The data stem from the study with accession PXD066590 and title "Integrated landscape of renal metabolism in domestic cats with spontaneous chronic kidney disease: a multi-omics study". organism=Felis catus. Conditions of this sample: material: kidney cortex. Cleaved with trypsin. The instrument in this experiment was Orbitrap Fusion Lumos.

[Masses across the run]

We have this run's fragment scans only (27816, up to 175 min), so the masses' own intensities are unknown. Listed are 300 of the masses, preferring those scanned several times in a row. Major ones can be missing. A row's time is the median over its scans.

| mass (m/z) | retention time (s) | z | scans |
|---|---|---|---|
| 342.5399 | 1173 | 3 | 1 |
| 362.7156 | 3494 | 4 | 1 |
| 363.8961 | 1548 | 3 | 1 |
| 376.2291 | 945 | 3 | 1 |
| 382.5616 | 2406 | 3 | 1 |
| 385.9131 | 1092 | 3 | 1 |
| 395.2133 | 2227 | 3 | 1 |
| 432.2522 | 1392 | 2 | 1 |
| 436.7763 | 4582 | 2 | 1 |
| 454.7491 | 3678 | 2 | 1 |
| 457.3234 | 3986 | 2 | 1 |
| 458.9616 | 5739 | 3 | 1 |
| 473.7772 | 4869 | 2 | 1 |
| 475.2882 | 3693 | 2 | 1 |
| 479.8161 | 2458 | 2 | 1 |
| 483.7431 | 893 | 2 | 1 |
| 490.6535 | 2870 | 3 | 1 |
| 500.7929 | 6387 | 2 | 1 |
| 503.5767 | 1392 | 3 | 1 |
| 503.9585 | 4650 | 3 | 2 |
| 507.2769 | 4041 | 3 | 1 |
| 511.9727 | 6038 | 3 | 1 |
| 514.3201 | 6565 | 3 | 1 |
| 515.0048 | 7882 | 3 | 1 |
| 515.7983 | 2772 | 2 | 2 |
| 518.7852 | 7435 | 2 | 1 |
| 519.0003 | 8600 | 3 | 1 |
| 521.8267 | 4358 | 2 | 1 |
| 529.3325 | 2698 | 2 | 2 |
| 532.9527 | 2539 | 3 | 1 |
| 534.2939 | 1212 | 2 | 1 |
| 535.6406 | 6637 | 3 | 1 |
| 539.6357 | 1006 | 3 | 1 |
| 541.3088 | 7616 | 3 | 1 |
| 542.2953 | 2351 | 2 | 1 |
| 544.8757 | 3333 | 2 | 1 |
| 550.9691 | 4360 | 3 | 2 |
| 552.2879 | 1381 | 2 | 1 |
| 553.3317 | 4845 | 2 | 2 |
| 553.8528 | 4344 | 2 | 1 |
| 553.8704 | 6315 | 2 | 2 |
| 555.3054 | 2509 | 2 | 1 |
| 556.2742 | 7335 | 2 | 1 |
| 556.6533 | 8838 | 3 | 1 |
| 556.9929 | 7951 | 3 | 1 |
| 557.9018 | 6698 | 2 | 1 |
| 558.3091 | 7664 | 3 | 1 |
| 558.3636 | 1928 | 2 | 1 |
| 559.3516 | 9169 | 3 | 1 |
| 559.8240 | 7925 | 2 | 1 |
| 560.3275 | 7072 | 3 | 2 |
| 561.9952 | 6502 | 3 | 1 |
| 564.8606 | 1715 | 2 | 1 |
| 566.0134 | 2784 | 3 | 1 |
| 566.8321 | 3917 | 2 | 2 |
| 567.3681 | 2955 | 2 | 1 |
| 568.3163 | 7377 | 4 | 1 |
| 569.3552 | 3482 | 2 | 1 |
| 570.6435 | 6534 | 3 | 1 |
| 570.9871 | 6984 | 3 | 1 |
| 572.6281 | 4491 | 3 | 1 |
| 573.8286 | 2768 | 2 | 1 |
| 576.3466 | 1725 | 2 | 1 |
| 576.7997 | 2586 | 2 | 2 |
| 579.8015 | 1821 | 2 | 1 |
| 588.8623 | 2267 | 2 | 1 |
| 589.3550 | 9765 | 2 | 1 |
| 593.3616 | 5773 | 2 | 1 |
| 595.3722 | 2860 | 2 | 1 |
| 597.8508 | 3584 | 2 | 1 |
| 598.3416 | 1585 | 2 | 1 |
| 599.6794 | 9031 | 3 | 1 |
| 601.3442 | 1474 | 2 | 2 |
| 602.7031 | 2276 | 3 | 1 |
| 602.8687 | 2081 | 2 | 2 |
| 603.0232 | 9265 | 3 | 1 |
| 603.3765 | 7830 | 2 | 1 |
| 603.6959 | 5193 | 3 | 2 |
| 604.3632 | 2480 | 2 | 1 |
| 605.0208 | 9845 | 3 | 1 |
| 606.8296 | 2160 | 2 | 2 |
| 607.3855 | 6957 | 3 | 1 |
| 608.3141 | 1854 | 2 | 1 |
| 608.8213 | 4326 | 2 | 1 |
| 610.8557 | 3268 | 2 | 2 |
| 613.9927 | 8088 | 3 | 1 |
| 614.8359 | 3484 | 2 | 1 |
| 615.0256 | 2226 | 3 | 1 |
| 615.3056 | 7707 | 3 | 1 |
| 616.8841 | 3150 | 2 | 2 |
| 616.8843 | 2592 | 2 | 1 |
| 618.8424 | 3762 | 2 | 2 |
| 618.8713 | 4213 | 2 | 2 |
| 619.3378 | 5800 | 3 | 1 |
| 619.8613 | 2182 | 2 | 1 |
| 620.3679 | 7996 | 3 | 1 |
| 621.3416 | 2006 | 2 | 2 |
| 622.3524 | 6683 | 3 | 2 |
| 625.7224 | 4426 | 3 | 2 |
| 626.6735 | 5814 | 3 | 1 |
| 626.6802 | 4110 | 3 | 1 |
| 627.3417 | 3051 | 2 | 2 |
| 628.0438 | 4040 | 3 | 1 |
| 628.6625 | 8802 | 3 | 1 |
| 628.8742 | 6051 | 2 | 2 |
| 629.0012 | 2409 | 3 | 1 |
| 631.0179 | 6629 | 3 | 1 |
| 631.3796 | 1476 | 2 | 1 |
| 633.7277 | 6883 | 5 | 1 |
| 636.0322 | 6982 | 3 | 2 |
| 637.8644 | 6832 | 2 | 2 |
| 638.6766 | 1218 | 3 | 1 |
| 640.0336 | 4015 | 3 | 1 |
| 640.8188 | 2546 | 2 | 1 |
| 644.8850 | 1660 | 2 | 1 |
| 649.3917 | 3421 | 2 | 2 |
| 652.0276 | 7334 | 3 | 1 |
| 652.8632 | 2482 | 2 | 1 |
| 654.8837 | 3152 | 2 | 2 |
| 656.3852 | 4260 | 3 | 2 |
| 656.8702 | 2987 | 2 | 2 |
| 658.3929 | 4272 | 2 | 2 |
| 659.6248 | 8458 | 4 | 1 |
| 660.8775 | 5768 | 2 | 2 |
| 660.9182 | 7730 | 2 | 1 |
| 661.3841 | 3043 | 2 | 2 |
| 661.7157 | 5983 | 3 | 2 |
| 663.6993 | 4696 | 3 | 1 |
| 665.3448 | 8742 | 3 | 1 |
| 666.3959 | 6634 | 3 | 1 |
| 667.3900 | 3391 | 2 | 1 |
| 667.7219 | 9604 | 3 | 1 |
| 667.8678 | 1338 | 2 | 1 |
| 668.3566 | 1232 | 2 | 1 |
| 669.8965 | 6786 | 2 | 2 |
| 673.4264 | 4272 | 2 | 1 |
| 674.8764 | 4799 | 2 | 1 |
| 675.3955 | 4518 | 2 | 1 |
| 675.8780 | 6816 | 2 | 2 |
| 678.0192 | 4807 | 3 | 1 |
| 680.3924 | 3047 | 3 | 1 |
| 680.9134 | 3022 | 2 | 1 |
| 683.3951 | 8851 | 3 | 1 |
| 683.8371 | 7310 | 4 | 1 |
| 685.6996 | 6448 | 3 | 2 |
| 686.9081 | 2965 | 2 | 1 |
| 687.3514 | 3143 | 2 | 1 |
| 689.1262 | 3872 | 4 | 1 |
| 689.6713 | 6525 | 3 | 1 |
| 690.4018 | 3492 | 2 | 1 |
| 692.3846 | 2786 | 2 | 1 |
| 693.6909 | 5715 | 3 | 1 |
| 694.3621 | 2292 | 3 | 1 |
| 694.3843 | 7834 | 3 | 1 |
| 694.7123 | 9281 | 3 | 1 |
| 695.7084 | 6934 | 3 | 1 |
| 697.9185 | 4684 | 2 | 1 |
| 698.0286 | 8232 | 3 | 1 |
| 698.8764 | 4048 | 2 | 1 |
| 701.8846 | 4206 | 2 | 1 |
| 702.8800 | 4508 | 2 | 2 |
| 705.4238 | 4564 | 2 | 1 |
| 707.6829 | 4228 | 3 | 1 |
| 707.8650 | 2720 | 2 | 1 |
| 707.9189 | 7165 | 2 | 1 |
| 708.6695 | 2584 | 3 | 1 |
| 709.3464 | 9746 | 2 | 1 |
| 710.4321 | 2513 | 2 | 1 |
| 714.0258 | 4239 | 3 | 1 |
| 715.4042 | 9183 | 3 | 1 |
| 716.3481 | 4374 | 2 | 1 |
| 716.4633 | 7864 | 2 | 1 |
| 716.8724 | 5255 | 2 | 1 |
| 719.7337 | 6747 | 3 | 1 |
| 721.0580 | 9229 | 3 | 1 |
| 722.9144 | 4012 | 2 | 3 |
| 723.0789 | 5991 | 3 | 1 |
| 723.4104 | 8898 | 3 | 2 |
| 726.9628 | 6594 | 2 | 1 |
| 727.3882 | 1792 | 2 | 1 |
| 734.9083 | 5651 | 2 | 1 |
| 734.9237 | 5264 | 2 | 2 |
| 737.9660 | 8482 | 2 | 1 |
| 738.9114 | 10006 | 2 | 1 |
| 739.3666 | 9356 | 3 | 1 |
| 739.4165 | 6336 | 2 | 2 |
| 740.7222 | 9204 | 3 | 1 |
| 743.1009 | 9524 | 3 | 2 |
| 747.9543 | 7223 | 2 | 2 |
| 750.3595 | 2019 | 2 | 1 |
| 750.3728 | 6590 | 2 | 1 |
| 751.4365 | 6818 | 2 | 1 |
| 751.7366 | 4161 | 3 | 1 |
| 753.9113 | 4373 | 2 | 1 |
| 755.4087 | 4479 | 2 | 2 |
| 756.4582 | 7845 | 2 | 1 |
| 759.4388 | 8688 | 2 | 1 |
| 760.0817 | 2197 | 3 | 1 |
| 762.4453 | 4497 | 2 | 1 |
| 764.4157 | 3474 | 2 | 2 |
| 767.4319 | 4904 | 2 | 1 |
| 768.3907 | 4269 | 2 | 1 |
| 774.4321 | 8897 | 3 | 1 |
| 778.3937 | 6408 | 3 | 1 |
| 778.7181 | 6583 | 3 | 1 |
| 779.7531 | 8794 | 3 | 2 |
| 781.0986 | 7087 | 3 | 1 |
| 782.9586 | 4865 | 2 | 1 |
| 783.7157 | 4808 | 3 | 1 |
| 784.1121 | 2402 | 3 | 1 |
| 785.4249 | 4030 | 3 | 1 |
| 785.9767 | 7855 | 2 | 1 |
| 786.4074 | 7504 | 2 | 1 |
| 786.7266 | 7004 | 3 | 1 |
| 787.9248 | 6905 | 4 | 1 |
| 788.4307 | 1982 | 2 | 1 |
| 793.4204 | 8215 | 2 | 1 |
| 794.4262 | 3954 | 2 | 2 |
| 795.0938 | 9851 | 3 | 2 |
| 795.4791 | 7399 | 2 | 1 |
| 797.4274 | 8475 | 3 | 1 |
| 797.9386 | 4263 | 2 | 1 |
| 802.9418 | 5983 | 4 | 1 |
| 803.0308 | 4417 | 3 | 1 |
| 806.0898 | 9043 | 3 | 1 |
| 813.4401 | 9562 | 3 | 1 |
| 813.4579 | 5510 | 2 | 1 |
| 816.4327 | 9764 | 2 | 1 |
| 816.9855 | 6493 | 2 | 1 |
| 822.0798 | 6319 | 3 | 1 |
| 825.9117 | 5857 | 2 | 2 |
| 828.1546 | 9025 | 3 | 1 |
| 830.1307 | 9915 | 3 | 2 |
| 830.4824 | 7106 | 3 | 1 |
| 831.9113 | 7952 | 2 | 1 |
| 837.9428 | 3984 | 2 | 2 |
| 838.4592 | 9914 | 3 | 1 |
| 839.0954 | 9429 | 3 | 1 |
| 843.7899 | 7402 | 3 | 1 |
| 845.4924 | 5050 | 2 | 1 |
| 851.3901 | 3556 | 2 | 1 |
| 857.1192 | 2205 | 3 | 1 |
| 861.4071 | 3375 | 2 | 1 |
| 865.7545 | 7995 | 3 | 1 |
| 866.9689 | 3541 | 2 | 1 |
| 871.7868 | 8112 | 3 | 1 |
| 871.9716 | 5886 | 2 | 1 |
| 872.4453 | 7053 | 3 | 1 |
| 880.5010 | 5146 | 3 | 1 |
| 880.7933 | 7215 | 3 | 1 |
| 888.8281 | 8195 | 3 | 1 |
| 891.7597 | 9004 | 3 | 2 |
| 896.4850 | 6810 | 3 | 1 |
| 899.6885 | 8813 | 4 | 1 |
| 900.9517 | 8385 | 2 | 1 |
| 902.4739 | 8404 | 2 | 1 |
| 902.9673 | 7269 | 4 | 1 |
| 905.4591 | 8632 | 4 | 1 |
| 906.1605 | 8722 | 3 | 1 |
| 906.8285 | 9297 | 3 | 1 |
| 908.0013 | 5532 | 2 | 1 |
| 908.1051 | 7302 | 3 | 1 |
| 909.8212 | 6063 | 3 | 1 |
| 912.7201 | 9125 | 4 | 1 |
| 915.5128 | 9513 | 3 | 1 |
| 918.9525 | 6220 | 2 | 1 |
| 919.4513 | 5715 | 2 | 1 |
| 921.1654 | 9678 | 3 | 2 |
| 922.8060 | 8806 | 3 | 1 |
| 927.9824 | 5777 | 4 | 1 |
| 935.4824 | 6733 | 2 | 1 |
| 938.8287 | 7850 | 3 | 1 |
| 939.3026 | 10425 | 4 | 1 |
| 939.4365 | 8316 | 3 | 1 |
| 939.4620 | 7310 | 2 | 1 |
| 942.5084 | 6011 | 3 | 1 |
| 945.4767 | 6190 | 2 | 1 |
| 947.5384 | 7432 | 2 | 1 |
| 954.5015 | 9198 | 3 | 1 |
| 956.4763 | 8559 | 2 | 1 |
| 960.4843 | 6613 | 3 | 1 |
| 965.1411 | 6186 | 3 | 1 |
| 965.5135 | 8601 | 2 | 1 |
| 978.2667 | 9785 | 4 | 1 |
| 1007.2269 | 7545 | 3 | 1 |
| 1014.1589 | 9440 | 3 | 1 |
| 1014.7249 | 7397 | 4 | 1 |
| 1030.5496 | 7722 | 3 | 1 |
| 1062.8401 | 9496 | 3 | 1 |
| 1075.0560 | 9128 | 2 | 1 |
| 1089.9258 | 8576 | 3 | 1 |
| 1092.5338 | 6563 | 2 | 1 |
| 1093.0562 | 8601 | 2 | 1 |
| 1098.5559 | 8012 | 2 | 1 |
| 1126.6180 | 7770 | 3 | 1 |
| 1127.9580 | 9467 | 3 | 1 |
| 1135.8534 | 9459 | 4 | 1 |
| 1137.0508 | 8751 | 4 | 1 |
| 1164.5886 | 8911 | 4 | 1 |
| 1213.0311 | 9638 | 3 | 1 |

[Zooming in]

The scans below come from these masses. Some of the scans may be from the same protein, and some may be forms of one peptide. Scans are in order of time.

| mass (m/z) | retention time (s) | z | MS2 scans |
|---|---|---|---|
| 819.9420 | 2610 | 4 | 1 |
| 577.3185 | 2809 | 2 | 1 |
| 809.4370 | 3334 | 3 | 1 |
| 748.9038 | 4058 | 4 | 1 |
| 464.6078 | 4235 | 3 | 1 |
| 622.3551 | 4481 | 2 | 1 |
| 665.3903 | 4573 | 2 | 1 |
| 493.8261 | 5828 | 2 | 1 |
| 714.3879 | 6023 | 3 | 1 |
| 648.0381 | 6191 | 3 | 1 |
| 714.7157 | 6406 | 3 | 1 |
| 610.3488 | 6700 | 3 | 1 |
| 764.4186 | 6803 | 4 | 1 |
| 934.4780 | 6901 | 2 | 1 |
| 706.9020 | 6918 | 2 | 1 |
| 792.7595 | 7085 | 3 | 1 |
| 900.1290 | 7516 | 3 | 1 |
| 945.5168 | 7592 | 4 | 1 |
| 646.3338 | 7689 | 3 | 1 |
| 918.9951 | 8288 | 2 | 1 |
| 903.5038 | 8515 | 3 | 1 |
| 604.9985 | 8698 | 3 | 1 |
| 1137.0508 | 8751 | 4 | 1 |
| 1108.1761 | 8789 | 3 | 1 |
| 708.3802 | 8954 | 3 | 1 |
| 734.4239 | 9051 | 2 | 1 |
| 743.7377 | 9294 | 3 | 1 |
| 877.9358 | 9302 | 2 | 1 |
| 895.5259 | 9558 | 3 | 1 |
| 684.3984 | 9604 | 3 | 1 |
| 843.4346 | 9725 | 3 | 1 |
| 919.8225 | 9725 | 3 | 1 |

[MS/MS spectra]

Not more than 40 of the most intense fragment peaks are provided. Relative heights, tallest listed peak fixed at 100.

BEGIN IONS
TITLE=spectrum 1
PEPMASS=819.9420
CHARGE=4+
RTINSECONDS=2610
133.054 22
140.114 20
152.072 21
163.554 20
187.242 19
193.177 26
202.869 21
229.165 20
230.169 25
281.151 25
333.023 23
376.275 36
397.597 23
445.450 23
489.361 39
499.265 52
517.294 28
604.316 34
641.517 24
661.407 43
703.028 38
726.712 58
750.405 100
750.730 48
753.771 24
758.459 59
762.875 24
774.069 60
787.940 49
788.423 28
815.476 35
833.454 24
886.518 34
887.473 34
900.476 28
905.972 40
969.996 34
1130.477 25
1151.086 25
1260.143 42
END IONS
Leading candidate: [+229.1629]-QRQEEPPPGPPRPDQPAAAAAAGPGDLK[+229.1629]
Match confidence: 0.99
From: Telomerase RNA component interacting RNase (TRIR, A0ABI8AL23)
Peak annotations: 230.169 -> tag ion, 376.275 -> y1+, 489.361 -> y2+, 499.265 -> b6++, 604.316 -> b14+++, 661.407 -> y4+, 703.028 -> b17+++, 726.712 -> b18+++, 758.459 -> y5+, 774.069 -> b20+++, 815.476 -> y6+, 886.518 -> y7+, 900.476 -> b5+, 905.972 -> b14++, 969.996 -> b15++, 1260.143 -> b23++

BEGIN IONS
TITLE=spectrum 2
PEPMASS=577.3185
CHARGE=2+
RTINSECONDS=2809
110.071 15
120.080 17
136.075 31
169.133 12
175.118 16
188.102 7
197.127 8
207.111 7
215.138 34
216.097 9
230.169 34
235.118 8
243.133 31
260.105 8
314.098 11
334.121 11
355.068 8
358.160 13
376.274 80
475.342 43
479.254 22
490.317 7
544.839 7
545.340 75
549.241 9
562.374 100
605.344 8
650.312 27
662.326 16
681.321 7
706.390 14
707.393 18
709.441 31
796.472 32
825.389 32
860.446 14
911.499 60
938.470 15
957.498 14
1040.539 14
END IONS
Leading candidate: IEDSFSVK[+229.1629]
Match confidence: 0.99
From: Serpin family C member 1 (SERPINC1, A0ABI7WBH0)
Peak annotations: 120.080 -> imm(F), 215.138 -> a2+, 230.169 -> tag ion, 243.133 -> b2+, 358.160 -> b3+, 376.274 -> y1+, 475.342 -> y2+, 562.374 -> y3+, 709.441 -> y4+, 796.472 -> y5+, 911.499 -> y6+, 1040.539 -> y7+

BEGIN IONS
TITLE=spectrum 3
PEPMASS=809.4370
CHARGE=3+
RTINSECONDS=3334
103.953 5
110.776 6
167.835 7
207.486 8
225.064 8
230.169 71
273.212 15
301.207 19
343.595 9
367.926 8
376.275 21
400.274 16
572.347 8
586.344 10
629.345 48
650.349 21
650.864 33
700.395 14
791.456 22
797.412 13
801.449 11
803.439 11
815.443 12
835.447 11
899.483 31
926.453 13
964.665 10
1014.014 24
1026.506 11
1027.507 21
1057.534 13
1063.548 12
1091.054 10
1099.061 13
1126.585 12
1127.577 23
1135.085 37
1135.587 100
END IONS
Leading candidate: [+229.1629]-AVNDQGK[+229.1629]EVTEFC[+57.0215]NK[+229.1629]
Match confidence: 0.99
From: Prostaglandin E synthase 2 (PTGES2, A0ABI7YMA4)
Peak annotations: 230.169 -> tag ion, 273.212 -> a1+, 301.207 -> b1+, 376.275 -> y1+, 400.274 -> b2+, 586.344 -> b7++, 629.345 -> b4+, 650.349 -> y3+, 650.864 -> b8++, 700.395 -> b9++, 797.412 -> y4+, 815.443 -> b11++, 835.447 -> y10++, 899.483 -> y11++, 926.453 -> y5+, 1014.014 -> y13++, 1027.507 -> y6+, 1063.548 -> y14++

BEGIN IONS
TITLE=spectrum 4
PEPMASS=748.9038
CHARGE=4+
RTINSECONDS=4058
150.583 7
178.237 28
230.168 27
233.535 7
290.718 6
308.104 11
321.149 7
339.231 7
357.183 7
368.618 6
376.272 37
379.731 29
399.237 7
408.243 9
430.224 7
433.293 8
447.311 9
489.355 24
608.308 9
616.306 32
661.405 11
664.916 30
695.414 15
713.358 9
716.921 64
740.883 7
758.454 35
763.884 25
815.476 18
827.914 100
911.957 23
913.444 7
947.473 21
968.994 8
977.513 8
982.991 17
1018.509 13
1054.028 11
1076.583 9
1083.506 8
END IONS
Compared with scan 1, this peptide measures about 284.15 Da lighter. Recurring here: that scan's y1+, y2+, y4+, y5+ and y6+. Moved by the same mass, divided by the ion's charge: that scan's b14++ to 763.884 (b12++ here), b15++ to 827.914 (b13++ here).
Leading candidate: [+229.1629]-QEEPPPGPPRPDQPAAAAAAGPGDLK[+229.1629]
Match confidence: 0.99
From: Telomerase RNA component interacting RNase (TRIR, A0ABI8AL23)
Peak annotations: 230.168 -> tag ion, 376.272 -> y1+, 379.731 -> y5++, 399.237 -> y6-H2O++, 408.243 -> y6++, 489.355 -> y2+, 616.306 -> b3+, 661.405 -> y4+, 713.358 -> b4+, 758.454 -> y5+, 763.884 -> b12++, 815.476 -> y6+, 827.914 -> b13++, 911.957 -> b15++, 947.473 -> b16++, 982.991 -> b17++, 1018.509 -> b18++, 1054.028 -> b19++

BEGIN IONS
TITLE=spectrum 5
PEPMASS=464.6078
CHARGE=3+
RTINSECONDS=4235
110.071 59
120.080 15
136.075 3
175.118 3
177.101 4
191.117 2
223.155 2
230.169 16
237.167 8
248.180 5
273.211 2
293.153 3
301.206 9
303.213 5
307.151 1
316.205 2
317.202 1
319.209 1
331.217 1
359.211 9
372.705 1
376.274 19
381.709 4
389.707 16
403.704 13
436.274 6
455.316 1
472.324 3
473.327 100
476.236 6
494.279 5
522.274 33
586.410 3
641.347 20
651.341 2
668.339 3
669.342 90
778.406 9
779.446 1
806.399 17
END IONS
Leading candidate: [+229.1629]-EYFHIPK[+229.1629]
Match confidence: 0.99
From: Kynureninase (KYNU, A0ABI7Z8M7)
Peak annotations: 110.071 -> imm(H), 120.080 -> imm(F), 136.075 -> imm(Y), 230.169 -> tag ion, 237.167 -> y2++, 331.217 -> a1+, 359.211 -> b1+, 376.274 -> y1+, 403.704 -> b4++, 455.316 -> y2-H2O+, 473.327 -> y2+, 494.279 -> a2+, 522.274 -> b2+, 586.410 -> y3+, 641.347 -> a3+, 669.342 -> b3+, 778.406 -> a4+, 806.399 -> b4+

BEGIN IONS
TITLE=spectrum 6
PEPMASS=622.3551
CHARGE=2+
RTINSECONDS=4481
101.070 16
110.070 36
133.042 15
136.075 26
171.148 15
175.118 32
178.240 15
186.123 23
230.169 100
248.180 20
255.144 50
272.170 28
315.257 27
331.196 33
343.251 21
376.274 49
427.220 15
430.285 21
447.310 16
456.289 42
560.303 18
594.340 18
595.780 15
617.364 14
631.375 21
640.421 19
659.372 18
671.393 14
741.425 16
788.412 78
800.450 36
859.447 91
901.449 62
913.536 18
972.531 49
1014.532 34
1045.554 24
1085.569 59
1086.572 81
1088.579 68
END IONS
Leading candidate: [+229.1629]-LC[+57.0215]GVEALPR
Match confidence: 0.99
From: Phosphatidic acid phosphatase type 2/haloperoxidase domain-containing protein (SGPP1, A0ABI7ZJA2)
Peak annotations: 133.042 -> imm(C(cam)), 175.118 -> y1+, 230.169 -> tag ion, 255.144 -> y2-NH3+, 272.170 -> y2+, 315.257 -> a1+, 343.251 -> b1+, 456.289 -> y4+, 560.303 -> b3+, 631.375 -> a4+, 659.372 -> b4+, 741.425 -> y7+, 788.412 -> b5+, 859.447 -> b6+, 901.449 -> y8+, 972.531 -> b7+

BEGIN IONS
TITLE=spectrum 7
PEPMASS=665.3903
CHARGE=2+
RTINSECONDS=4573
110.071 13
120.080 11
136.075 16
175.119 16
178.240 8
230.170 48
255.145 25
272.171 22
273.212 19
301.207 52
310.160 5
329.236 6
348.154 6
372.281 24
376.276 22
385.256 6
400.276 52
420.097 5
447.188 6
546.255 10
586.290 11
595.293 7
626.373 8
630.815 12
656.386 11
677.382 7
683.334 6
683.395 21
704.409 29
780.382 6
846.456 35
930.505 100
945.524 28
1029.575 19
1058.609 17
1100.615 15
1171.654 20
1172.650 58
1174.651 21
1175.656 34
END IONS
Leading candidate: [+229.1629]-AVPEGYVIPR
Match confidence: 0.99
From: Nicotinamide phosphoribosyltransferase (NAMPT, A0ABI7XB65)
Peak annotations: 136.075 -> imm(Y), 175.119 -> y1+, 230.170 -> tag ion, 255.145 -> y2-NH3+, 272.171 -> y2+, 273.212 -> a1+, 301.207 -> b1+, 372.281 -> a2+, 385.256 -> y3+, 400.276 -> b2+, 447.188 -> int(PEGY), 546.255 -> int(PEGYV), 626.373 -> b4+, 656.386 -> prec-H2O++, 683.395 -> b5+, 704.409 -> y6+, 846.456 -> b6+, 930.505 -> y8+, 945.524 -> b7+, 1029.575 -> y9+, 1058.609 -> b8+

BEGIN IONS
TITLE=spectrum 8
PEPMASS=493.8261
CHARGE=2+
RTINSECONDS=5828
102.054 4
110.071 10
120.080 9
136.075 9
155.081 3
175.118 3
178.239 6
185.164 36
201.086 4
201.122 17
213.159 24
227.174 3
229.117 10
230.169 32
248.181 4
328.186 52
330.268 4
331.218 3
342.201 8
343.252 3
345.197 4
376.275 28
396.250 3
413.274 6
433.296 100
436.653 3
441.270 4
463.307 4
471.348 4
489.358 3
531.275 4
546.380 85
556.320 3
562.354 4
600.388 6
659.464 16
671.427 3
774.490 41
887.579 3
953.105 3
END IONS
Leading candidate: VLDILGK[+229.1629]
Match confidence: 0.99
From: Nicotinamide phosphoribosyltransferase (NAMPT, A0ABI7XB65)
Peak annotations: 185.164 -> a2+, 201.122 -> int(LD-CO), 213.159 -> b2+, 227.174 -> int(IL), 229.117 -> int(LD), 230.169 -> tag ion, 328.186 -> b3+, 342.201 -> int(LDI), 376.275 -> y1+, 413.274 -> a4+, 433.296 -> y2+, 441.270 -> b4+, 546.380 -> y3+, 659.464 -> y4+, 774.490 -> y5+, 887.579 -> y6+

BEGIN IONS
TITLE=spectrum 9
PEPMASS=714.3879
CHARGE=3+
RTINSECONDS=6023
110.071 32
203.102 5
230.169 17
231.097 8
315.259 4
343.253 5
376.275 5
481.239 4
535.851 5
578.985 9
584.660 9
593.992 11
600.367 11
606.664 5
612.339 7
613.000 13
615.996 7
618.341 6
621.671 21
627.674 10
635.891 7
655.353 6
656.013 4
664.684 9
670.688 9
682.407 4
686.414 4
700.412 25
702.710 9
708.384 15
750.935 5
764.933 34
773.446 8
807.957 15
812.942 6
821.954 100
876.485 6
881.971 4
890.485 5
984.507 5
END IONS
Leading candidate: [+229.1629]-IQELK[+229.1629]EAEENHTEL
Match confidence: 0.99
From: Carboxylic ester hydrolase (CES2, A0ABI7W7D5)
Peak annotations: 110.071 -> imm(H), 203.102 -> int(TE-CO), 230.169 -> tag ion, 231.097 -> int(TE), 315.259 -> a1+, 343.253 -> b1+, 481.239 -> y4-H2O+, 535.851 -> b5++, 635.891 -> b7++, 700.412 -> b8++, 708.384 -> prec-H2O+++, 764.933 -> b9++, 812.942 -> b10-H2O++, 821.954 -> b10++, 881.971 -> b11-NH3++, 890.485 -> b11++

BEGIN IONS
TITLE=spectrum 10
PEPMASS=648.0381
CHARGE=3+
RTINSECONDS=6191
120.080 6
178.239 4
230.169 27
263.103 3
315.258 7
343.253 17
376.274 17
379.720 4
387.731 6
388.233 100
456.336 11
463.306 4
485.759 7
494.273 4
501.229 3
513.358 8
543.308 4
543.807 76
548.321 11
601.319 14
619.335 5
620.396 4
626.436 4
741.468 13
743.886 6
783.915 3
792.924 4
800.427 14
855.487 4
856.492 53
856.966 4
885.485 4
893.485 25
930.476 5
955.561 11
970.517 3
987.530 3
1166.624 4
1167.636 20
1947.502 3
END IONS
Leading candidate: [+229.1629]-LIGIDDVPDARGDK[+229.1629]
Match confidence: 0.99
From: PID domain-containing protein (DAB2, A0ABI8A4X8)
Peak annotations: 230.169 -> tag ion, 315.258 -> a1+, 343.253 -> b1+, 376.274 -> y1+, 379.720 -> y5-NH3++, 388.233 -> y5++, 456.336 -> b2+, 485.759 -> y7-NH3++, 494.273 -> y7++, 513.358 -> b3+, 543.807 -> y8++, 548.321 -> y3+, 601.319 -> y9++, 626.436 -> b4+, 741.468 -> b5+, 743.886 -> y12++, 783.915 -> b13++, 800.427 -> y13++, 856.492 -> b6+, 955.561 -> b7+, 970.517 -> y7-NH3+, 987.530 -> y7+, 1167.636 -> b9+

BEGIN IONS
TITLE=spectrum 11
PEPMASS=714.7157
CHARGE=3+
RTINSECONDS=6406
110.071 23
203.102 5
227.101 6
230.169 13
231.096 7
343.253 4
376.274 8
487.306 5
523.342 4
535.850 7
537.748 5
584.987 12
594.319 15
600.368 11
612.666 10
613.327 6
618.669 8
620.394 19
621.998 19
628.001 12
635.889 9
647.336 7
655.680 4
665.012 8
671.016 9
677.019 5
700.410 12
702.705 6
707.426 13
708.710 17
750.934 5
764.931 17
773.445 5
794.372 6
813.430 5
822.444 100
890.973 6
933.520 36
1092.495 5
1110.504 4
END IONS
Compared with scan 9, this peptide measures about 0.98 Da heavier. Recurring here: scan 9's b1+, b5++, b7++, b8++ and b9++. Shifted by that mass, divided by the ion's charge: scan 9's b10++ to 822.444, b11++ to 890.973.
Leading candidate: [+229.1629]-IQELK[+229.1629]EAEEN[+0.9840]HTEL
Match confidence: 0.98
From: Carboxylic ester hydrolase (CES2, A0ABI7W7D5)
Peak annotations: 110.071 -> imm(H), 203.102 -> int(TE-CO), 230.169 -> tag ion, 231.096 -> int(TE), 343.253 -> b1+, 487.306 -> int(K[+229.1629]E), 535.850 -> b5++, 600.368 -> b6++, 635.889 -> b7++, 700.410 -> b8++, 708.710 -> prec-H2O+++, 764.931 -> b9++, 822.444 -> b10++, 890.973 -> b11++

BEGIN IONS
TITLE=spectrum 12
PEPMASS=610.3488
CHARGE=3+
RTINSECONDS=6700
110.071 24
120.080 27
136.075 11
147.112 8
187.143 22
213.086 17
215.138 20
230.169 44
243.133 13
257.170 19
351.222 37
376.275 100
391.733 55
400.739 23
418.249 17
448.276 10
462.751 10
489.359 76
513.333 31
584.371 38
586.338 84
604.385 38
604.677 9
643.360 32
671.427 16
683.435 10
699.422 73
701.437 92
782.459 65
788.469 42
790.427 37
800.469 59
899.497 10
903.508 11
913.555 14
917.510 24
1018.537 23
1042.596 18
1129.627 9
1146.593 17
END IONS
Leading candidate: [+229.1629]-EVQGFLDQVAHK[+229.1629]
Match confidence: 0.99
From: Large ribosomal subunit protein uL16m (MRPL16, A0ABI8AQ77)
Peak annotations: 110.071 -> imm(H), 120.080 -> imm(F), 230.169 -> tag ion, 257.170 -> y2++, 376.275 -> y1+, 513.333 -> y2+, 584.371 -> y3+, 586.338 -> b3+, 604.677 -> prec-NH3+++, 643.360 -> b4+, 683.435 -> y4+, 790.427 -> b5+, 903.508 -> b6+, 1018.537 -> b7+, 1146.593 -> b8+
Probable co-eluting peptide: [+229.1629]-STPAITLESPDIK[+229.1629], 3+, precursor 610.69. Ions: 418.249 -> b2+, 489.359 -> y2+, 604.385 -> y3+, 699.422 -> b5+, 701.437 -> y4+, 788.469 -> y5+, 800.469 -> b6+, 913.555 -> b7+, 917.510 -> y6+, 1042.596 -> b8+, 1129.627 -> b9+

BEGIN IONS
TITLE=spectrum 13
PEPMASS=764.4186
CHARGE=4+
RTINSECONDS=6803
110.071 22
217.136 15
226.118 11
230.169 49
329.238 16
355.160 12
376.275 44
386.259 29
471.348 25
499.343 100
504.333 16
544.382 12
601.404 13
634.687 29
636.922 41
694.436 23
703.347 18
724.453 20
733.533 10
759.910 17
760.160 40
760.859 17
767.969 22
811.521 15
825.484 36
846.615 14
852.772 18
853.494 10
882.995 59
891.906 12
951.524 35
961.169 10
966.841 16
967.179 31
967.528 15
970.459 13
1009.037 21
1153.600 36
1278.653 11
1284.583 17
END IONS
Leading candidate: [+229.1629]-VGIPQENADHDDFDANQLLK[+229.1629]K[+229.1629]
Match confidence: 0.99
From: PID domain-containing protein (DAB2, A0ABI8A4X8)
Peak annotations: 110.071 -> imm(H), 226.118 -> int(PQ), 230.169 -> tag ion, 329.238 -> b1+, 355.160 -> int(PQE), 376.275 -> y1+, 386.259 -> b2+, 471.348 -> a3+, 499.343 -> b3+, 544.382 -> y5++, 601.404 -> y6++, 634.687 -> y12+++, 636.922 -> y7++, 694.436 -> y8++, 703.347 -> b11++, 724.453 -> b5+, 733.533 -> y2+, 759.910 -> prec-H2O++++, 760.160 -> prec-NH3++++, 760.859 -> b12++, 767.969 -> y9++, 825.484 -> y10++, 846.615 -> y3+, 852.772 -> y18+++, 853.494 -> b6+, 882.995 -> y11++, 891.906 -> b14++, 951.524 -> y12++, 1009.037 -> y13++, 1153.600 -> b9+, 1278.653 -> y18++

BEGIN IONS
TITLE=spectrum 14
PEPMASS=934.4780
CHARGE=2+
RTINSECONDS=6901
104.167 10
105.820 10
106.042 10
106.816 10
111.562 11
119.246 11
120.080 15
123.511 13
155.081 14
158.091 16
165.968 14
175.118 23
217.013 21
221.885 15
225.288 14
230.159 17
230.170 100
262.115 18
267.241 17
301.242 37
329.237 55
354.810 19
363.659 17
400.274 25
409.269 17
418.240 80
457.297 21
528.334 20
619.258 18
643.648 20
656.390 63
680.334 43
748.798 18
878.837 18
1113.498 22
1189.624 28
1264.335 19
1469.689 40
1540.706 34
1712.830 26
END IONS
Leading candidate: [+229.1629]-VAGAGAVGFGGDFDGVSR
Match confidence: 0.99
From: Dipeptidase (DPEP1, A0ABI7VQ74)
Peak annotations: 120.080 -> imm(F), 158.091 -> y1-NH3+, 175.118 -> y1+, 230.170 -> tag ion, 262.115 -> int(GFG), 301.242 -> a1+, 329.237 -> b1+, 400.274 -> b2+, 418.240 -> y4+, 457.297 -> b3+, 528.334 -> b4+, 656.390 -> b6+, 680.334 -> y6+, 1113.498 -> y11+

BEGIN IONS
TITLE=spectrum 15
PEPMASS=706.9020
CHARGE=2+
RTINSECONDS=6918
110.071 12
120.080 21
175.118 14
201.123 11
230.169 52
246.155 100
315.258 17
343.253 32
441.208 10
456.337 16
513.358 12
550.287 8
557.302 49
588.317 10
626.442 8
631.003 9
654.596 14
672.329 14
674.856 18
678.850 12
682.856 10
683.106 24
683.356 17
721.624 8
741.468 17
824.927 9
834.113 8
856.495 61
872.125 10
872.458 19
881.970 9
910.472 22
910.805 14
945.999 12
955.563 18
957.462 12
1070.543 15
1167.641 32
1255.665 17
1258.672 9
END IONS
Against scan 10, the neutral mass is about 529.30 Da lighter. Recurring here: scan 10's b1+, b2+, b3+, b4+, b5+, b6+, b7+ and b9+.
Leading candidate: [+229.1629]-LIGIDDVPDAR
Match confidence: 0.99
From: PID domain-containing protein (DAB2, A0ABI8A4X8)
Peak annotations: 175.118 -> y1+, 230.169 -> tag ion, 246.155 -> y2+, 315.258 -> a1+, 343.253 -> b1+, 441.208 -> y4-NH3+, 456.337 -> b2+, 513.358 -> b3+, 557.302 -> y5+, 626.442 -> b4+, 672.329 -> y6+, 741.468 -> b5+, 856.495 -> b6+, 955.563 -> b7+, 957.462 -> y9+, 1070.543 -> y10+, 1167.641 -> b9+

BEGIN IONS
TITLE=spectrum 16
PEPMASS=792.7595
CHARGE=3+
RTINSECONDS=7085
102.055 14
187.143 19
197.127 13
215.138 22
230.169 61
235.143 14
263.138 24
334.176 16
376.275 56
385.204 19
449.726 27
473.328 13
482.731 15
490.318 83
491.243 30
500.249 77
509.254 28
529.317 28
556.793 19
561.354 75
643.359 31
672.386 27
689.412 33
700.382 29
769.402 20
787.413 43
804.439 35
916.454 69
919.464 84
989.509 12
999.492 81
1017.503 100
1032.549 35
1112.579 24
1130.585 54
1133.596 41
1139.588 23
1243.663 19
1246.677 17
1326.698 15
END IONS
Leading candidate: [+229.1629]-AVENGSETLLTLDDQANK[+229.1629]
Match confidence: 0.99
From: PID domain-containing protein (DAB2, A0ABI8A4X8)
Peak annotations: 102.055 -> imm(E), 187.143 -> int(TL-CO), 197.127 -> int(TL-H2O), 215.138 -> int(TL), 230.169 -> tag ion, 376.275 -> y1+, 490.318 -> y2+, 529.317 -> b3+, 561.354 -> y3+, 643.359 -> b4+, 672.386 -> y4-NH3+, 689.412 -> y4+, 700.382 -> b5+, 769.402 -> b6-H2O+, 787.413 -> b6+, 804.439 -> y5+, 916.454 -> b7+, 919.464 -> y6+, 989.509 -> a8+, 999.492 -> b8-H2O+, 1017.503 -> b8+, 1032.549 -> y7+, 1112.579 -> b9-H2O+, 1130.585 -> b9+, 1133.596 -> y8+, 1243.663 -> b10+, 1246.677 -> y9+, 1326.698 -> b11-H2O+

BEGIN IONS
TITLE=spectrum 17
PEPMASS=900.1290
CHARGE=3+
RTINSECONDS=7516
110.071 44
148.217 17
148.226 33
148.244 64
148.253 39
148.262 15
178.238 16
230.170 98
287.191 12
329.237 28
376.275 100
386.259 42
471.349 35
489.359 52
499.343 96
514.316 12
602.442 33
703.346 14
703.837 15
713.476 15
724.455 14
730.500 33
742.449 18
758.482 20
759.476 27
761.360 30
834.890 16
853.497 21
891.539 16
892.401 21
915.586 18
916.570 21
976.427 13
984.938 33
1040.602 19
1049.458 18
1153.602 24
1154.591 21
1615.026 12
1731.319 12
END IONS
Relative to scan 13, the neutral mass is about 356.28 Da lighter. Recurring here: that scan's b1+, b2+, b3+, b5+, b6+ and y1+.
Leading candidate: [+229.1629]-VGIPQEN[+0.9840]ADHDDFDANQLLK[+229.1629]
Match confidence: 0.80
From: PID domain-containing protein (DAB2, A0ABI8A4X8), if the peptide is right
Peak annotations: 110.071 -> imm(H), 230.170 -> tag ion, 329.237 -> b1+, 376.275 -> y1+, 386.259 -> b2+, 471.349 -> a3+, 489.359 -> y2+, 499.343 -> b3+, 602.442 -> y3+, 703.837 -> b11++, 713.476 -> y4-NH3+, 724.455 -> b5+, 730.500 -> y4+, 761.360 -> b12++, 834.890 -> b13++, 853.497 -> b6+, 892.401 -> b14++, 915.586 -> y6+, 976.427 -> b16-NH3++, 984.938 -> b16++, 1154.591 -> b9+

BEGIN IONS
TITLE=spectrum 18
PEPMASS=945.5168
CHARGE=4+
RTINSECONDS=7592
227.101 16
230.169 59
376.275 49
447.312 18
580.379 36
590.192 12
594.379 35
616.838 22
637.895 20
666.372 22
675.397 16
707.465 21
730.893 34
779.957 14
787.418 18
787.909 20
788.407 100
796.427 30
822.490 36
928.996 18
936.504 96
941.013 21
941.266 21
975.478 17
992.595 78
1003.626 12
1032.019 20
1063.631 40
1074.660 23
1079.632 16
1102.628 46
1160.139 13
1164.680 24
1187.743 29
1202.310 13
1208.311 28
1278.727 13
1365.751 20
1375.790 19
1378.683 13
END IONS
Leading candidate: [+229.1629]-MEEANK[+229.1629]AVEN[+0.9840]GSETLLTLDDQANK[+229.1629]LK[+229.1629]
Match confidence: 0.90
From: PID domain-containing protein (DAB2, A0ABI8A4X8)
Peak annotations: 230.169 -> tag ion, 376.275 -> y1+, 580.379 -> y6++, 616.838 -> b7++, 637.895 -> y7++, 666.372 -> b8++, 730.893 -> b9++, 788.407 -> b10++, 941.013 -> prec-H2O++++, 941.266 -> prec-NH3++++, 975.478 -> b14++, 1032.019 -> b15++, 1102.628 -> y16++, 1160.139 -> y17++

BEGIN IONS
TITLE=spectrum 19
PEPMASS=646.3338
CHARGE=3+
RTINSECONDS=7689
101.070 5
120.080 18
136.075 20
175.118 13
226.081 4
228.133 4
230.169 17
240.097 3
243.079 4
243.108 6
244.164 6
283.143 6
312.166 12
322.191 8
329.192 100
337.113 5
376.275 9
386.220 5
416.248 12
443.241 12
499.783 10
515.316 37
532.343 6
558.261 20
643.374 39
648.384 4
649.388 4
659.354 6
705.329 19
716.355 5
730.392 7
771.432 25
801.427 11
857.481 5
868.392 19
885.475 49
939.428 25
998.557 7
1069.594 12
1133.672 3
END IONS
Leading candidate: [+229.1629]-WVQQNIAYFGGDPGR
Match confidence: 0.99
From: Carboxylic ester hydrolase (CES2, A0ABI7W7D5)
Peak annotations: 101.070 -> imm(Q), 120.080 -> imm(F), 136.075 -> imm(Y), 175.118 -> y1+, 228.133 -> int(VQ), 230.169 -> tag ion, 243.108 -> int(QN), 312.166 -> y3-NH3+, 329.192 -> y3+, 416.248 -> b1+, 515.316 -> b2+, 558.261 -> y6+, 643.374 -> b3+, 705.329 -> y7+, 771.432 -> b4+, 857.481 -> a5+, 868.392 -> y8+, 885.475 -> b5+, 939.428 -> y9+, 998.557 -> b6+, 1069.594 -> b7+

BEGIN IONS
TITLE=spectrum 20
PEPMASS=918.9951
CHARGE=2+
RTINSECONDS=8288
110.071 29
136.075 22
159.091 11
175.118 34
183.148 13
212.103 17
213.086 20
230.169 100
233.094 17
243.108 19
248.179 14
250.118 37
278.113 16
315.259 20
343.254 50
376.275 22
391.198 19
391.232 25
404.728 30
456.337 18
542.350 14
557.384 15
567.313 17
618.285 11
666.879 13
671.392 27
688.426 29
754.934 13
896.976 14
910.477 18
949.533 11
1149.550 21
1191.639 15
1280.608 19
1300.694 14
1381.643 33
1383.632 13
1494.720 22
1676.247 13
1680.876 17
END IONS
Leading candidate: [+229.1629]-LLTMFNNQLQTER
Match confidence: 0.99
From: Dipeptidase (DPEP1, A0ABI7VQ74)
Peak annotations: 175.118 -> y1+, 230.169 -> tag ion, 315.259 -> a1+, 343.254 -> b1+, 456.337 -> b2+, 557.384 -> b3+, 688.426 -> b4+, 910.477 -> prec-NH3++, 949.533 -> b6+, 1149.550 -> y9+, 1191.639 -> b8+, 1280.608 -> y10+, 1381.643 -> y11+, 1494.720 -> y12+

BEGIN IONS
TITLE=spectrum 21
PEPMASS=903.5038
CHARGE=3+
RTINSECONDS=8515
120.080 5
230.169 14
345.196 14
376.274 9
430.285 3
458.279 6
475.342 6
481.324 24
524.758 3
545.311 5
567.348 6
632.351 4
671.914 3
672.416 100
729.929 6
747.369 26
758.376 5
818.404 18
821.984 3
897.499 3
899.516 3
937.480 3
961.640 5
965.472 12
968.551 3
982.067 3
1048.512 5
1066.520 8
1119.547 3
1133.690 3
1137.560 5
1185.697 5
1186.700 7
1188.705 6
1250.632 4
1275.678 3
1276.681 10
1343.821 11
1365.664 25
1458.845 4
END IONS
Leading candidate: [+229.1629]-DISSDAFTALDPLGDK[+229.1629]EVK[+229.1629]
Match confidence: 0.99
From: PID domain-containing protein (DAB2, A0ABI8A4X8)
Peak annotations: 120.080 -> imm(F), 230.169 -> tag ion, 345.196 -> b1+, 376.274 -> y1+, 430.285 -> a2+, 458.279 -> b2+, 475.342 -> y2+, 481.324 -> y4++, 545.311 -> b3+, 567.348 -> y6++, 672.416 -> y8++, 729.929 -> y9++, 747.369 -> b5+, 818.404 -> b6+, 821.984 -> y11++, 897.499 -> prec-H2O+++, 937.480 -> a7+, 961.640 -> y4+, 965.472 -> b7+, 1048.512 -> b8-H2O+, 1066.520 -> b8+, 1119.547 -> b9-H2O+, 1133.690 -> y6+, 1137.560 -> b9+, 1250.632 -> b10+, 1343.821 -> y8+, 1365.664 -> b11+, 1458.845 -> y9+

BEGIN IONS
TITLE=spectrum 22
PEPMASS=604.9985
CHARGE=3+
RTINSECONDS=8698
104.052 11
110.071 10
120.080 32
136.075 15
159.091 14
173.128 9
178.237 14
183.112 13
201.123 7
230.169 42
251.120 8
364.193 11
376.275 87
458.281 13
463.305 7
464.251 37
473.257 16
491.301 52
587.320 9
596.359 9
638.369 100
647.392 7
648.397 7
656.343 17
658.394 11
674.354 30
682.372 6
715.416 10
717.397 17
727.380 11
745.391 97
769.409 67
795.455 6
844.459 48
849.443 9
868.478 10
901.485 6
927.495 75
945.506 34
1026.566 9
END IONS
Leading candidate: [+229.1629]-LDESAVTVMFDK[+229.1629]
Match confidence: 0.99
From: Hyaluronan mediated motility receptor (HMMR, A0ABI7WVI6)
Peak annotations: 104.052 -> imm(M), 120.080 -> imm(F), 173.128 -> int(VT-CO), 183.112 -> int(VT-H2O), 201.123 -> int(VT), 230.169 -> tag ion, 376.275 -> y1+, 458.281 -> b2+, 491.301 -> y2+, 587.320 -> b3+, 638.369 -> y3+, 656.343 -> b4-H2O+, 674.354 -> b4+, 717.397 -> a5+, 727.380 -> b5-H2O+, 745.391 -> b5+, 769.409 -> y4+, 844.459 -> b6+, 868.478 -> y5+, 927.495 -> b7-H2O+, 945.506 -> b7+, 1026.566 -> b8-H2O+

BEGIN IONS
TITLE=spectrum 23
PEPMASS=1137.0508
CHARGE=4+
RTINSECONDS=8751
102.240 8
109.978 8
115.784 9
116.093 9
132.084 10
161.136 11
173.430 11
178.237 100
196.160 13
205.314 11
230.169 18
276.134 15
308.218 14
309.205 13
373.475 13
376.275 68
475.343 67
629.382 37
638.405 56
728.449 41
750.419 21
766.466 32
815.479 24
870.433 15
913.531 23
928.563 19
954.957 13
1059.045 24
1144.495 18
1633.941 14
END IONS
Leading candidate: no confident match

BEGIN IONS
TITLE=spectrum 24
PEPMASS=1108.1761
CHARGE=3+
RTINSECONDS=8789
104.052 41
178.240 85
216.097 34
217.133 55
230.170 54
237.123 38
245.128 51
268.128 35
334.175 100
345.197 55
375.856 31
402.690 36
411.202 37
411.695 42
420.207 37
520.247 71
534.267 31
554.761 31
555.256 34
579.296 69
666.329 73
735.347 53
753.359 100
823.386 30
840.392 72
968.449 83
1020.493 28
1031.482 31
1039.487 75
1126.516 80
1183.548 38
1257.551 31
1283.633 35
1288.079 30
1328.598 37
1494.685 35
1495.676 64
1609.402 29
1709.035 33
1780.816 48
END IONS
Leading candidate: [+229.1629]-DSFSSSQASMASQPTSPDVYRDPFGNPFA
Match confidence: 0.99
From: PID domain-containing protein (DAB2, A0ABI8A4X8)
Peak annotations: 104.052 -> imm(M), 216.097 -> int(SQ), 217.133 -> int(PF-CO), 230.170 -> tag ion, 237.123 -> y2+, 245.128 -> int(PF), 334.175 -> y3+, 345.197 -> b1+, 534.267 -> int(DVYR), 579.296 -> b3+, 666.329 -> b4+, 735.347 -> b5-H2O+, 753.359 -> b5+, 840.392 -> b6+, 968.449 -> b7+, 1020.493 -> y9+, 1039.487 -> b8+, 1126.516 -> b9+, 1183.548 -> y10+, 1257.551 -> b10+, 1328.598 -> b11+, 1494.685 -> y13+

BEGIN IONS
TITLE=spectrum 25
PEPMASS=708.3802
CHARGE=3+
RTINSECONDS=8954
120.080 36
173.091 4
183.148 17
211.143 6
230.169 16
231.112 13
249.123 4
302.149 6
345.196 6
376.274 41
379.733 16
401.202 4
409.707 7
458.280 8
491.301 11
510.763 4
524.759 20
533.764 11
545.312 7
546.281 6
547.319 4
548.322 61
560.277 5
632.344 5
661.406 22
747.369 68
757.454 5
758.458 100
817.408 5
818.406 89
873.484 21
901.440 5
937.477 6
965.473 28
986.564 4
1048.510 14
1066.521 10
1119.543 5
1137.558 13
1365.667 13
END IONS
Compared with scan 21, the neutral mass is about 585.37 Da lighter. Shared peaks include scan 21's b3+, b5+, b6+, b7+, b8+, b9+, b11+ and y1+. Moved by the same mass, divided by the ion's charge: scan 21's y6+ to 548.322 (y3+ here), y8+ to 758.458 (y5+ here), y8++ to 379.733 (y5++ here), y9+ to 873.484 (y6+ here).
Leading candidate: [+229.1629]-DISSDAFTALDPLGDK[+229.1629]
Match confidence: 0.99
From: PID domain-containing protein (DAB2, A0ABI8A4X8)
Peak annotations: 120.080 -> imm(F), 173.091 -> int(TA), 183.148 -> int(PL-CO), 211.143 -> int(PL), 230.169 -> tag ion, 231.112 -> int(FT-H2O), 249.123 -> int(FT), 345.196 -> b1+, 376.274 -> y1+, 379.733 -> y5++, 401.202 -> int(TALD), 458.280 -> b2+, 491.301 -> y2+, 545.312 -> b3+, 548.322 -> y3+, 632.344 -> b4+, 661.406 -> y4+, 747.369 -> b5+, 758.458 -> y5+, 818.406 -> b6+, 873.484 -> y6+, 937.477 -> a7+, 965.473 -> b7+, 986.564 -> y7+, 1048.510 -> b8-H2O+, 1066.521 -> b8+, 1119.543 -> b9-H2O+, 1137.558 -> b9+, 1365.667 -> b11+

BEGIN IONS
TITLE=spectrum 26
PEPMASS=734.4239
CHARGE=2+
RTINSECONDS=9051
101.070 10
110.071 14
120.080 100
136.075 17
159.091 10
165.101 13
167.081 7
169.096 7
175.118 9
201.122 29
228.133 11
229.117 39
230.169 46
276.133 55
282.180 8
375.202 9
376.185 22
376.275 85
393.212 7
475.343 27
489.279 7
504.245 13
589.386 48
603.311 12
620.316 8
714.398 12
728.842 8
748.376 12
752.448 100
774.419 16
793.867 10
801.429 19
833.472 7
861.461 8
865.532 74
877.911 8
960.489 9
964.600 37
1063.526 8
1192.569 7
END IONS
Leading candidate: DLFQVIYNVK[+229.1629]
Match confidence: 0.99
From: PID domain-containing protein (DAB2, A0ABI8A4X8)
Peak annotations: 101.070 -> imm(Q), 120.080 -> imm(F), 136.075 -> imm(Y), 201.122 -> a2+, 228.133 -> int(QV), 229.117 -> b2+, 230.169 -> tag ion, 276.133 -> int(FQ), 375.202 -> int(FQV), 376.185 -> b3+, 376.275 -> y1+, 475.343 -> y2+, 504.245 -> b4+, 589.386 -> y3+, 603.311 -> b5+, 752.448 -> y4+, 865.532 -> y5+, 964.600 -> y6+

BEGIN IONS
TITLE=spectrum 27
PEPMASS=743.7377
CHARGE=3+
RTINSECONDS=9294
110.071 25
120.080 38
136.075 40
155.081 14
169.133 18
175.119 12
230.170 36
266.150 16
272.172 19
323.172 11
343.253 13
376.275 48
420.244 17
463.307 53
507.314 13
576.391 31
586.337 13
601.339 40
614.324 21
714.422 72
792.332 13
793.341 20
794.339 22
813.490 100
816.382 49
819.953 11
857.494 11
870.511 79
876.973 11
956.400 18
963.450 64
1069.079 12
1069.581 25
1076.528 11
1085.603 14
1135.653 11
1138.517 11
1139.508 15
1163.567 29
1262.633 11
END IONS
Leading candidate: [+229.1629]-LEELVGPVSLFSDENVPR
Match confidence: 0.99
From: MYB binding protein 1a (MYBBP1A, A0ABI8AC58)
Peak annotations: 120.080 -> imm(F), 155.081 -> int(GP), 175.119 -> y1+, 230.170 -> tag ion, 272.172 -> y2+, 343.253 -> b1+, 601.339 -> b3+, 614.324 -> y5+, 714.422 -> b4+, 813.490 -> b5+, 816.382 -> y7+, 870.511 -> b6+, 963.450 -> y8+, 1076.528 -> y9+, 1135.653 -> b9-H2O+, 1163.567 -> y10+, 1262.633 -> y11+

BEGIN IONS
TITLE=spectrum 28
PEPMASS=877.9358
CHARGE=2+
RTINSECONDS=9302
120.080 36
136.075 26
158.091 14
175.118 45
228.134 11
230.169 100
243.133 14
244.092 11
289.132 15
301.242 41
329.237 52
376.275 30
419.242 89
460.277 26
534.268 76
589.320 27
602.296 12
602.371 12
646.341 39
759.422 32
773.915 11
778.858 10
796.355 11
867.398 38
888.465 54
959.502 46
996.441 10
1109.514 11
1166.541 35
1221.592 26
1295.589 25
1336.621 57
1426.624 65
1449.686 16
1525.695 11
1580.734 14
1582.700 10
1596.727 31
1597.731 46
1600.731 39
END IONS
Leading candidate: [+229.1629]-VMEGLEAFDDLMR
Match confidence: 0.99
From: Prostaglandin E synthase 2 (PTGES2, A0ABI7YMA4)
Peak annotations: 120.080 -> imm(F), 158.091 -> y1-NH3+, 175.118 -> y1+, 230.169 -> tag ion, 243.133 -> int(LE), 289.132 -> y2-NH3+, 301.242 -> a1+, 329.237 -> b1+, 419.242 -> y3+, 460.277 -> b2+, 534.268 -> y4+, 589.320 -> b3+, 646.341 -> b4+, 759.422 -> b5+, 796.355 -> y6+, 867.398 -> y7+, 888.465 -> b6+, 959.502 -> b7+, 996.441 -> y8+, 1109.514 -> y9+, 1166.541 -> y10+, 1221.592 -> b9+, 1295.589 -> y11+, 1336.621 -> b10+, 1426.624 -> y12+, 1580.734 -> b12+

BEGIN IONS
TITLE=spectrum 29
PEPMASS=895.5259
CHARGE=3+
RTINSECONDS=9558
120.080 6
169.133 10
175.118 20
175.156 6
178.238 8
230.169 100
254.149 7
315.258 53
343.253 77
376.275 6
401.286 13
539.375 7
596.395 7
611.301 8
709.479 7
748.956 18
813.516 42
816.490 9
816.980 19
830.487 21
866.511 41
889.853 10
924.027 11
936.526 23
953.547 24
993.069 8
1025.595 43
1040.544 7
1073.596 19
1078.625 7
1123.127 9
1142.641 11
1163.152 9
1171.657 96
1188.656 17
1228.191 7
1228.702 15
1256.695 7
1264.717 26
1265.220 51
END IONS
Leading candidate: [+229.1629]-LPVGLEDVSK[+229.1629]YPDLVAELLR
Match confidence: 0.99
From: Dipeptidase (DPEP1, A0ABI7VQ74)
Peak annotations: 175.118 -> y1+, 230.169 -> tag ion, 254.149 -> int(PVG), 315.258 -> a1+, 343.253 -> b1+, 401.286 -> y3+, 539.375 -> b3+, 596.395 -> b4+, 611.301 -> int(PVGLED), 709.479 -> b5+, 748.956 -> b10++, 813.516 -> y7+, 816.980 -> y12++, 830.487 -> b11++, 866.511 -> y13++, 889.853 -> prec-NH3+++, 924.027 -> y14++, 936.526 -> b13++, 953.547 -> b7+, 993.069 -> b14++, 1025.595 -> y9+, 1073.596 -> y17++, 1123.127 -> y18++, 1142.641 -> b17++, 1163.152 -> y19-NH3++, 1171.657 -> y19++, 1188.656 -> y10+

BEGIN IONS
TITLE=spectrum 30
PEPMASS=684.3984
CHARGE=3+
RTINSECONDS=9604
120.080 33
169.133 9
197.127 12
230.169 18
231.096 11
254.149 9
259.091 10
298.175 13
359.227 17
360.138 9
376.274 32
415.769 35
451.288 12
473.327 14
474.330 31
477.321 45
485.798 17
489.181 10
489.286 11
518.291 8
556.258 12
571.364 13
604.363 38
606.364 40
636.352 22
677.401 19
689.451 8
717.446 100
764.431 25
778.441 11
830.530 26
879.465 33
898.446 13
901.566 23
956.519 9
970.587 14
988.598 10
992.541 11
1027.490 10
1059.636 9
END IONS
Leading candidate: [+229.1629]-FINLLASALDSAETK[+229.1629]
Match confidence: 0.99
From: Kynureninase (KYNU, A0ABI7Z8M7)
Peak annotations: 120.080 -> imm(F), 230.169 -> tag ion, 231.096 -> int(ET), 376.274 -> y1+, 477.321 -> y2+, 604.363 -> b3+, 606.364 -> y3+, 677.401 -> y4+, 689.451 -> a4+, 717.446 -> b4+, 764.431 -> y5+, 830.530 -> b5+, 879.465 -> y6+, 901.566 -> b6+, 970.587 -> b7-H2O+, 988.598 -> b7+, 992.541 -> y7+, 1059.636 -> b8+

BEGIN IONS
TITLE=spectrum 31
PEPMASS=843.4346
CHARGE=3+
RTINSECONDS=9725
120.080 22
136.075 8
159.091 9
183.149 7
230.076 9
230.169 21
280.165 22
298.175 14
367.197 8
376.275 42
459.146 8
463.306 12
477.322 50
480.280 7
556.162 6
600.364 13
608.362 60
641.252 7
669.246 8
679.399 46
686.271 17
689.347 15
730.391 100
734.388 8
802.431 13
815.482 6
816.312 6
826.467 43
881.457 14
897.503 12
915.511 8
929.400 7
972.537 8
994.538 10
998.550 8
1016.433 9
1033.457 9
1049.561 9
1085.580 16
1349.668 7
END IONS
Leading candidate: NDNDNIFLSPLSISTAFAMTK[+229.1629]
Match confidence: 0.99
From: Serpin family C member 1 (SERPINC1, A0ABI7WBH0)
Peak annotations: 120.080 -> imm(F), 230.076 -> b2+, 230.169 -> tag ion, 280.165 -> int(LSP-H2O), 298.175 -> int(LSP), 376.275 -> y1+, 459.146 -> b4+, 477.322 -> y2+, 556.162 -> b5-NH3+, 608.362 -> y3+, 669.246 -> b6-NH3+, 679.399 -> y4+, 686.271 -> b6+, 816.312 -> b7-NH3+, 826.467 -> y5+, 897.503 -> y6+, 929.400 -> b8-NH3+, 998.550 -> y7+, 1016.433 -> b9-NH3+, 1033.457 -> b9+, 1085.580 -> y8+

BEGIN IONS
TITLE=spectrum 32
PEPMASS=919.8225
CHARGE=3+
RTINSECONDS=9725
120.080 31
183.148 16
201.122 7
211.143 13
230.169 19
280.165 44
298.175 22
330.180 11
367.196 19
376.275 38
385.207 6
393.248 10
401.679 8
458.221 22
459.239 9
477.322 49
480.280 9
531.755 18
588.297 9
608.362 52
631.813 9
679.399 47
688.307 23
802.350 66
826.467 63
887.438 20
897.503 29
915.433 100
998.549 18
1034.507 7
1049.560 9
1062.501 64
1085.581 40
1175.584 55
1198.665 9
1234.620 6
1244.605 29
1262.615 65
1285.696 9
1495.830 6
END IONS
Compared with scan 31, the neutral mass is about 229.16 Da heavier. The peaks in common include that scan's y1+, y2+, y3+, y4+, y5+, y6+, y7+ and y8+. Shifted by that mass: that scan's b2+ to 459.239, b4+ to 688.307, b6+ to 915.433, b9+ to 1262.615.
Leading candidate: [+229.1629]-NDNDNIFLSPLSISTAFAMTK[+229.1629]
Match confidence: 0.99
From: Serpin family C member 1 (SERPINC1, A0ABI7WBH0)
Peak annotations: 120.080 -> imm(F), 183.148 -> int(PL-CO), 201.122 -> int(LS), 211.143 -> int(PL), 230.169 -> tag ion, 280.165 -> int(LSP-H2O), 298.175 -> int(LSP), 376.275 -> y1+, 385.207 -> int(SPLS), 459.239 -> b2+, 477.322 -> y2+, 608.362 -> y3+, 679.399 -> y4+, 688.307 -> b4+, 802.350 -> b5+, 826.467 -> y5+, 887.438 -> a6+, 897.503 -> y6+, 915.433 -> b6+, 998.549 -> y7+, 1034.507 -> a7+, 1062.501 -> b7+, 1085.581 -> y8+, 1175.584 -> b8+, 1198.665 -> y9+, 1234.620 -> a9+, 1244.605 -> b9-H2O+, 1262.615 -> b9+, 1285.696 -> y10+, 1495.830 -> y12+

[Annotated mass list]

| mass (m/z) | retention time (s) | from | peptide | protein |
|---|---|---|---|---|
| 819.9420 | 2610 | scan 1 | [+229.1629]-QRQEEPPPGPPRPDQPAAAAAAGPGDLK[+229.1629] | TRIR |
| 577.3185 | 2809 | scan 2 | IEDSFSVK[+229.1629] | SERPINC1 |
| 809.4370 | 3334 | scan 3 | [+229.1629]-AVNDQGK[+229.1629]EVTEFC[+57.0215]NK[+229.1629] | PTGES2 |
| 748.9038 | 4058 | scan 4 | [+229.1629]-QEEPPPGPPRPDQPAAAAAAGPGDLK[+229.1629] | TRIR |
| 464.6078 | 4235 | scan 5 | [+229.1629]-EYFHIPK[+229.1629] | KYNU |
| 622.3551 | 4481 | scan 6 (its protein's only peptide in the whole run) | [+229.1629]-LC[+57.0215]GVEALPR | SGPP1 (rests on one peptide) |
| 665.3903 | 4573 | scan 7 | [+229.1629]-AVPEGYVIPR | NAMPT |
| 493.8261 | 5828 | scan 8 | VLDILGK[+229.1629] | NAMPT |
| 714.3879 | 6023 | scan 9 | [+229.1629]-IQELK[+229.1629]EAEENHTEL | CES2 |
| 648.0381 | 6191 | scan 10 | [+229.1629]-LIGIDDVPDARGDK[+229.1629] | DAB2 |
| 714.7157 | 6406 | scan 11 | [+229.1629]-IQELK[+229.1629]EAEEN[+0.9840]HTEL | CES2 |
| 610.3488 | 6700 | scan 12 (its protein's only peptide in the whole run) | [+229.1629]-EVQGFLDQVAHK[+229.1629] | MRPL16 (rests on one peptide) |
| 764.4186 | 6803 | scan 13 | [+229.1629]-VGIPQENADHDDFDANQLLK[+229.1629]K[+229.1629] | DAB2 |
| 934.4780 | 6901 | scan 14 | [+229.1629]-VAGAGAVGFGGDFDGVSR | DPEP1 |
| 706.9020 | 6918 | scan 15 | [+229.1629]-LIGIDDVPDAR | DAB2 |
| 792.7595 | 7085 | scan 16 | [+229.1629]-AVENGSETLLTLDDQANK[+229.1629] | DAB2 |
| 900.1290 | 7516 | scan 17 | [+229.1629]-VGIPQEN[+0.9840]ADHDDFDANQLLK[+229.1629] (uncertain) | DAB2, if the peptide is right |
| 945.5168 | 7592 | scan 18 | [+229.1629]-MEEANK[+229.1629]AVEN[+0.9840]GSETLLTLDDQANK[+229.1629]LK[+229.1629] | DAB2 |
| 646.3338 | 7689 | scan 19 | [+229.1629]-WVQQNIAYFGGDPGR | CES2 |
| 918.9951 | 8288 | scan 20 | [+229.1629]-LLTMFNNQLQTER | DPEP1 |
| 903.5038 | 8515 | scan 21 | [+229.1629]-DISSDAFTALDPLGDK[+229.1629]EVK[+229.1629] | DAB2 |
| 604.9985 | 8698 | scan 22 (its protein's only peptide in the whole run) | [+229.1629]-LDESAVTVMFDK[+229.1629] | HMMR (rests on one peptide) |
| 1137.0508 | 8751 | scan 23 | unlabelled | - |
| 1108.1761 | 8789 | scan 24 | [+229.1629]-DSFSSSQASMASQPTSPDVYRDPFGNPFA | DAB2 |
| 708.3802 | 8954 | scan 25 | [+229.1629]-DISSDAFTALDPLGDK[+229.1629] | DAB2 |
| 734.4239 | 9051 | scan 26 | DLFQVIYNVK[+229.1629] | DAB2 |
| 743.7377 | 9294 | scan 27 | [+229.1629]-LEELVGPVSLFSDENVPR | MYBBP1A |
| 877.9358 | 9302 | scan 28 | [+229.1629]-VMEGLEAFDDLMR | PTGES2 |
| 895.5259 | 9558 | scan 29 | [+229.1629]-LPVGLEDVSK[+229.1629]YPDLVAELLR | DPEP1 |
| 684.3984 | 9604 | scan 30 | [+229.1629]-FINLLASALDSAETK[+229.1629] | KYNU |
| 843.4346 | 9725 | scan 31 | NDNDNIFLSPLSISTAFAMTK[+229.1629] | SERPINC1 |
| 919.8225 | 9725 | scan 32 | [+229.1629]-NDNDNIFLSPLSISTAFAMTK[+229.1629] | SERPINC1 |

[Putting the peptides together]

- Scans 1 and 4: 2 peptides of Telomerase RNA component interacting RNase (TRIR, A0ABI8AL23). These scans cover residues 79-106 of its 178 residues.
- Scans 2, 31 and 32: 2 peptides of Serpin family C member 1 (SERPINC1, A0ABI7WBH0). These scans cover residues 103-123 and 357-364 of its 449 residues.
- Scans 3 and 28: 2 peptides of Prostaglandin E synthase 2 (PTGES2, A0ABI7YMA4). These scans cover residues 191-205 and 340-352 of its 372 residues.
- Scans 5 and 30: 2 peptides of Kynureninase (KYNU, A0ABI7Z8M7). These scans cover residues 44-50 and 454-468 of its 473 residues.
- Scans 7 and 8: 2 peptides of Nicotinamide phosphoribosyltransferase (NAMPT, A0ABI7XB65). These scans cover residues 143-152 and 349-355 of its 516 residues.
- Scans 9, 11 and 19: 2 peptides of Carboxylic ester hydrolase (CES2, A0ABI7W7D5). These scans cover residues 226-240 and 563-576 of its 611 residues.
- Scans 10, 13, 15, 16, 18, 21, 24, 25 and 26: 9 peptides of PID domain-containing protein (DAB2, A0ABI8A4X8). These scans cover residues 54-67, 164-173, 182-207, 631-649, 690-710 and 741-769 of its 769 residues. Scan 17 may belong here too.
- Scans 14, 20 and 29: 3 peptides of Dipeptidase (DPEP1, A0ABI7VQ74). These scans cover residues 98-110 and 348-385 of its 465 residues.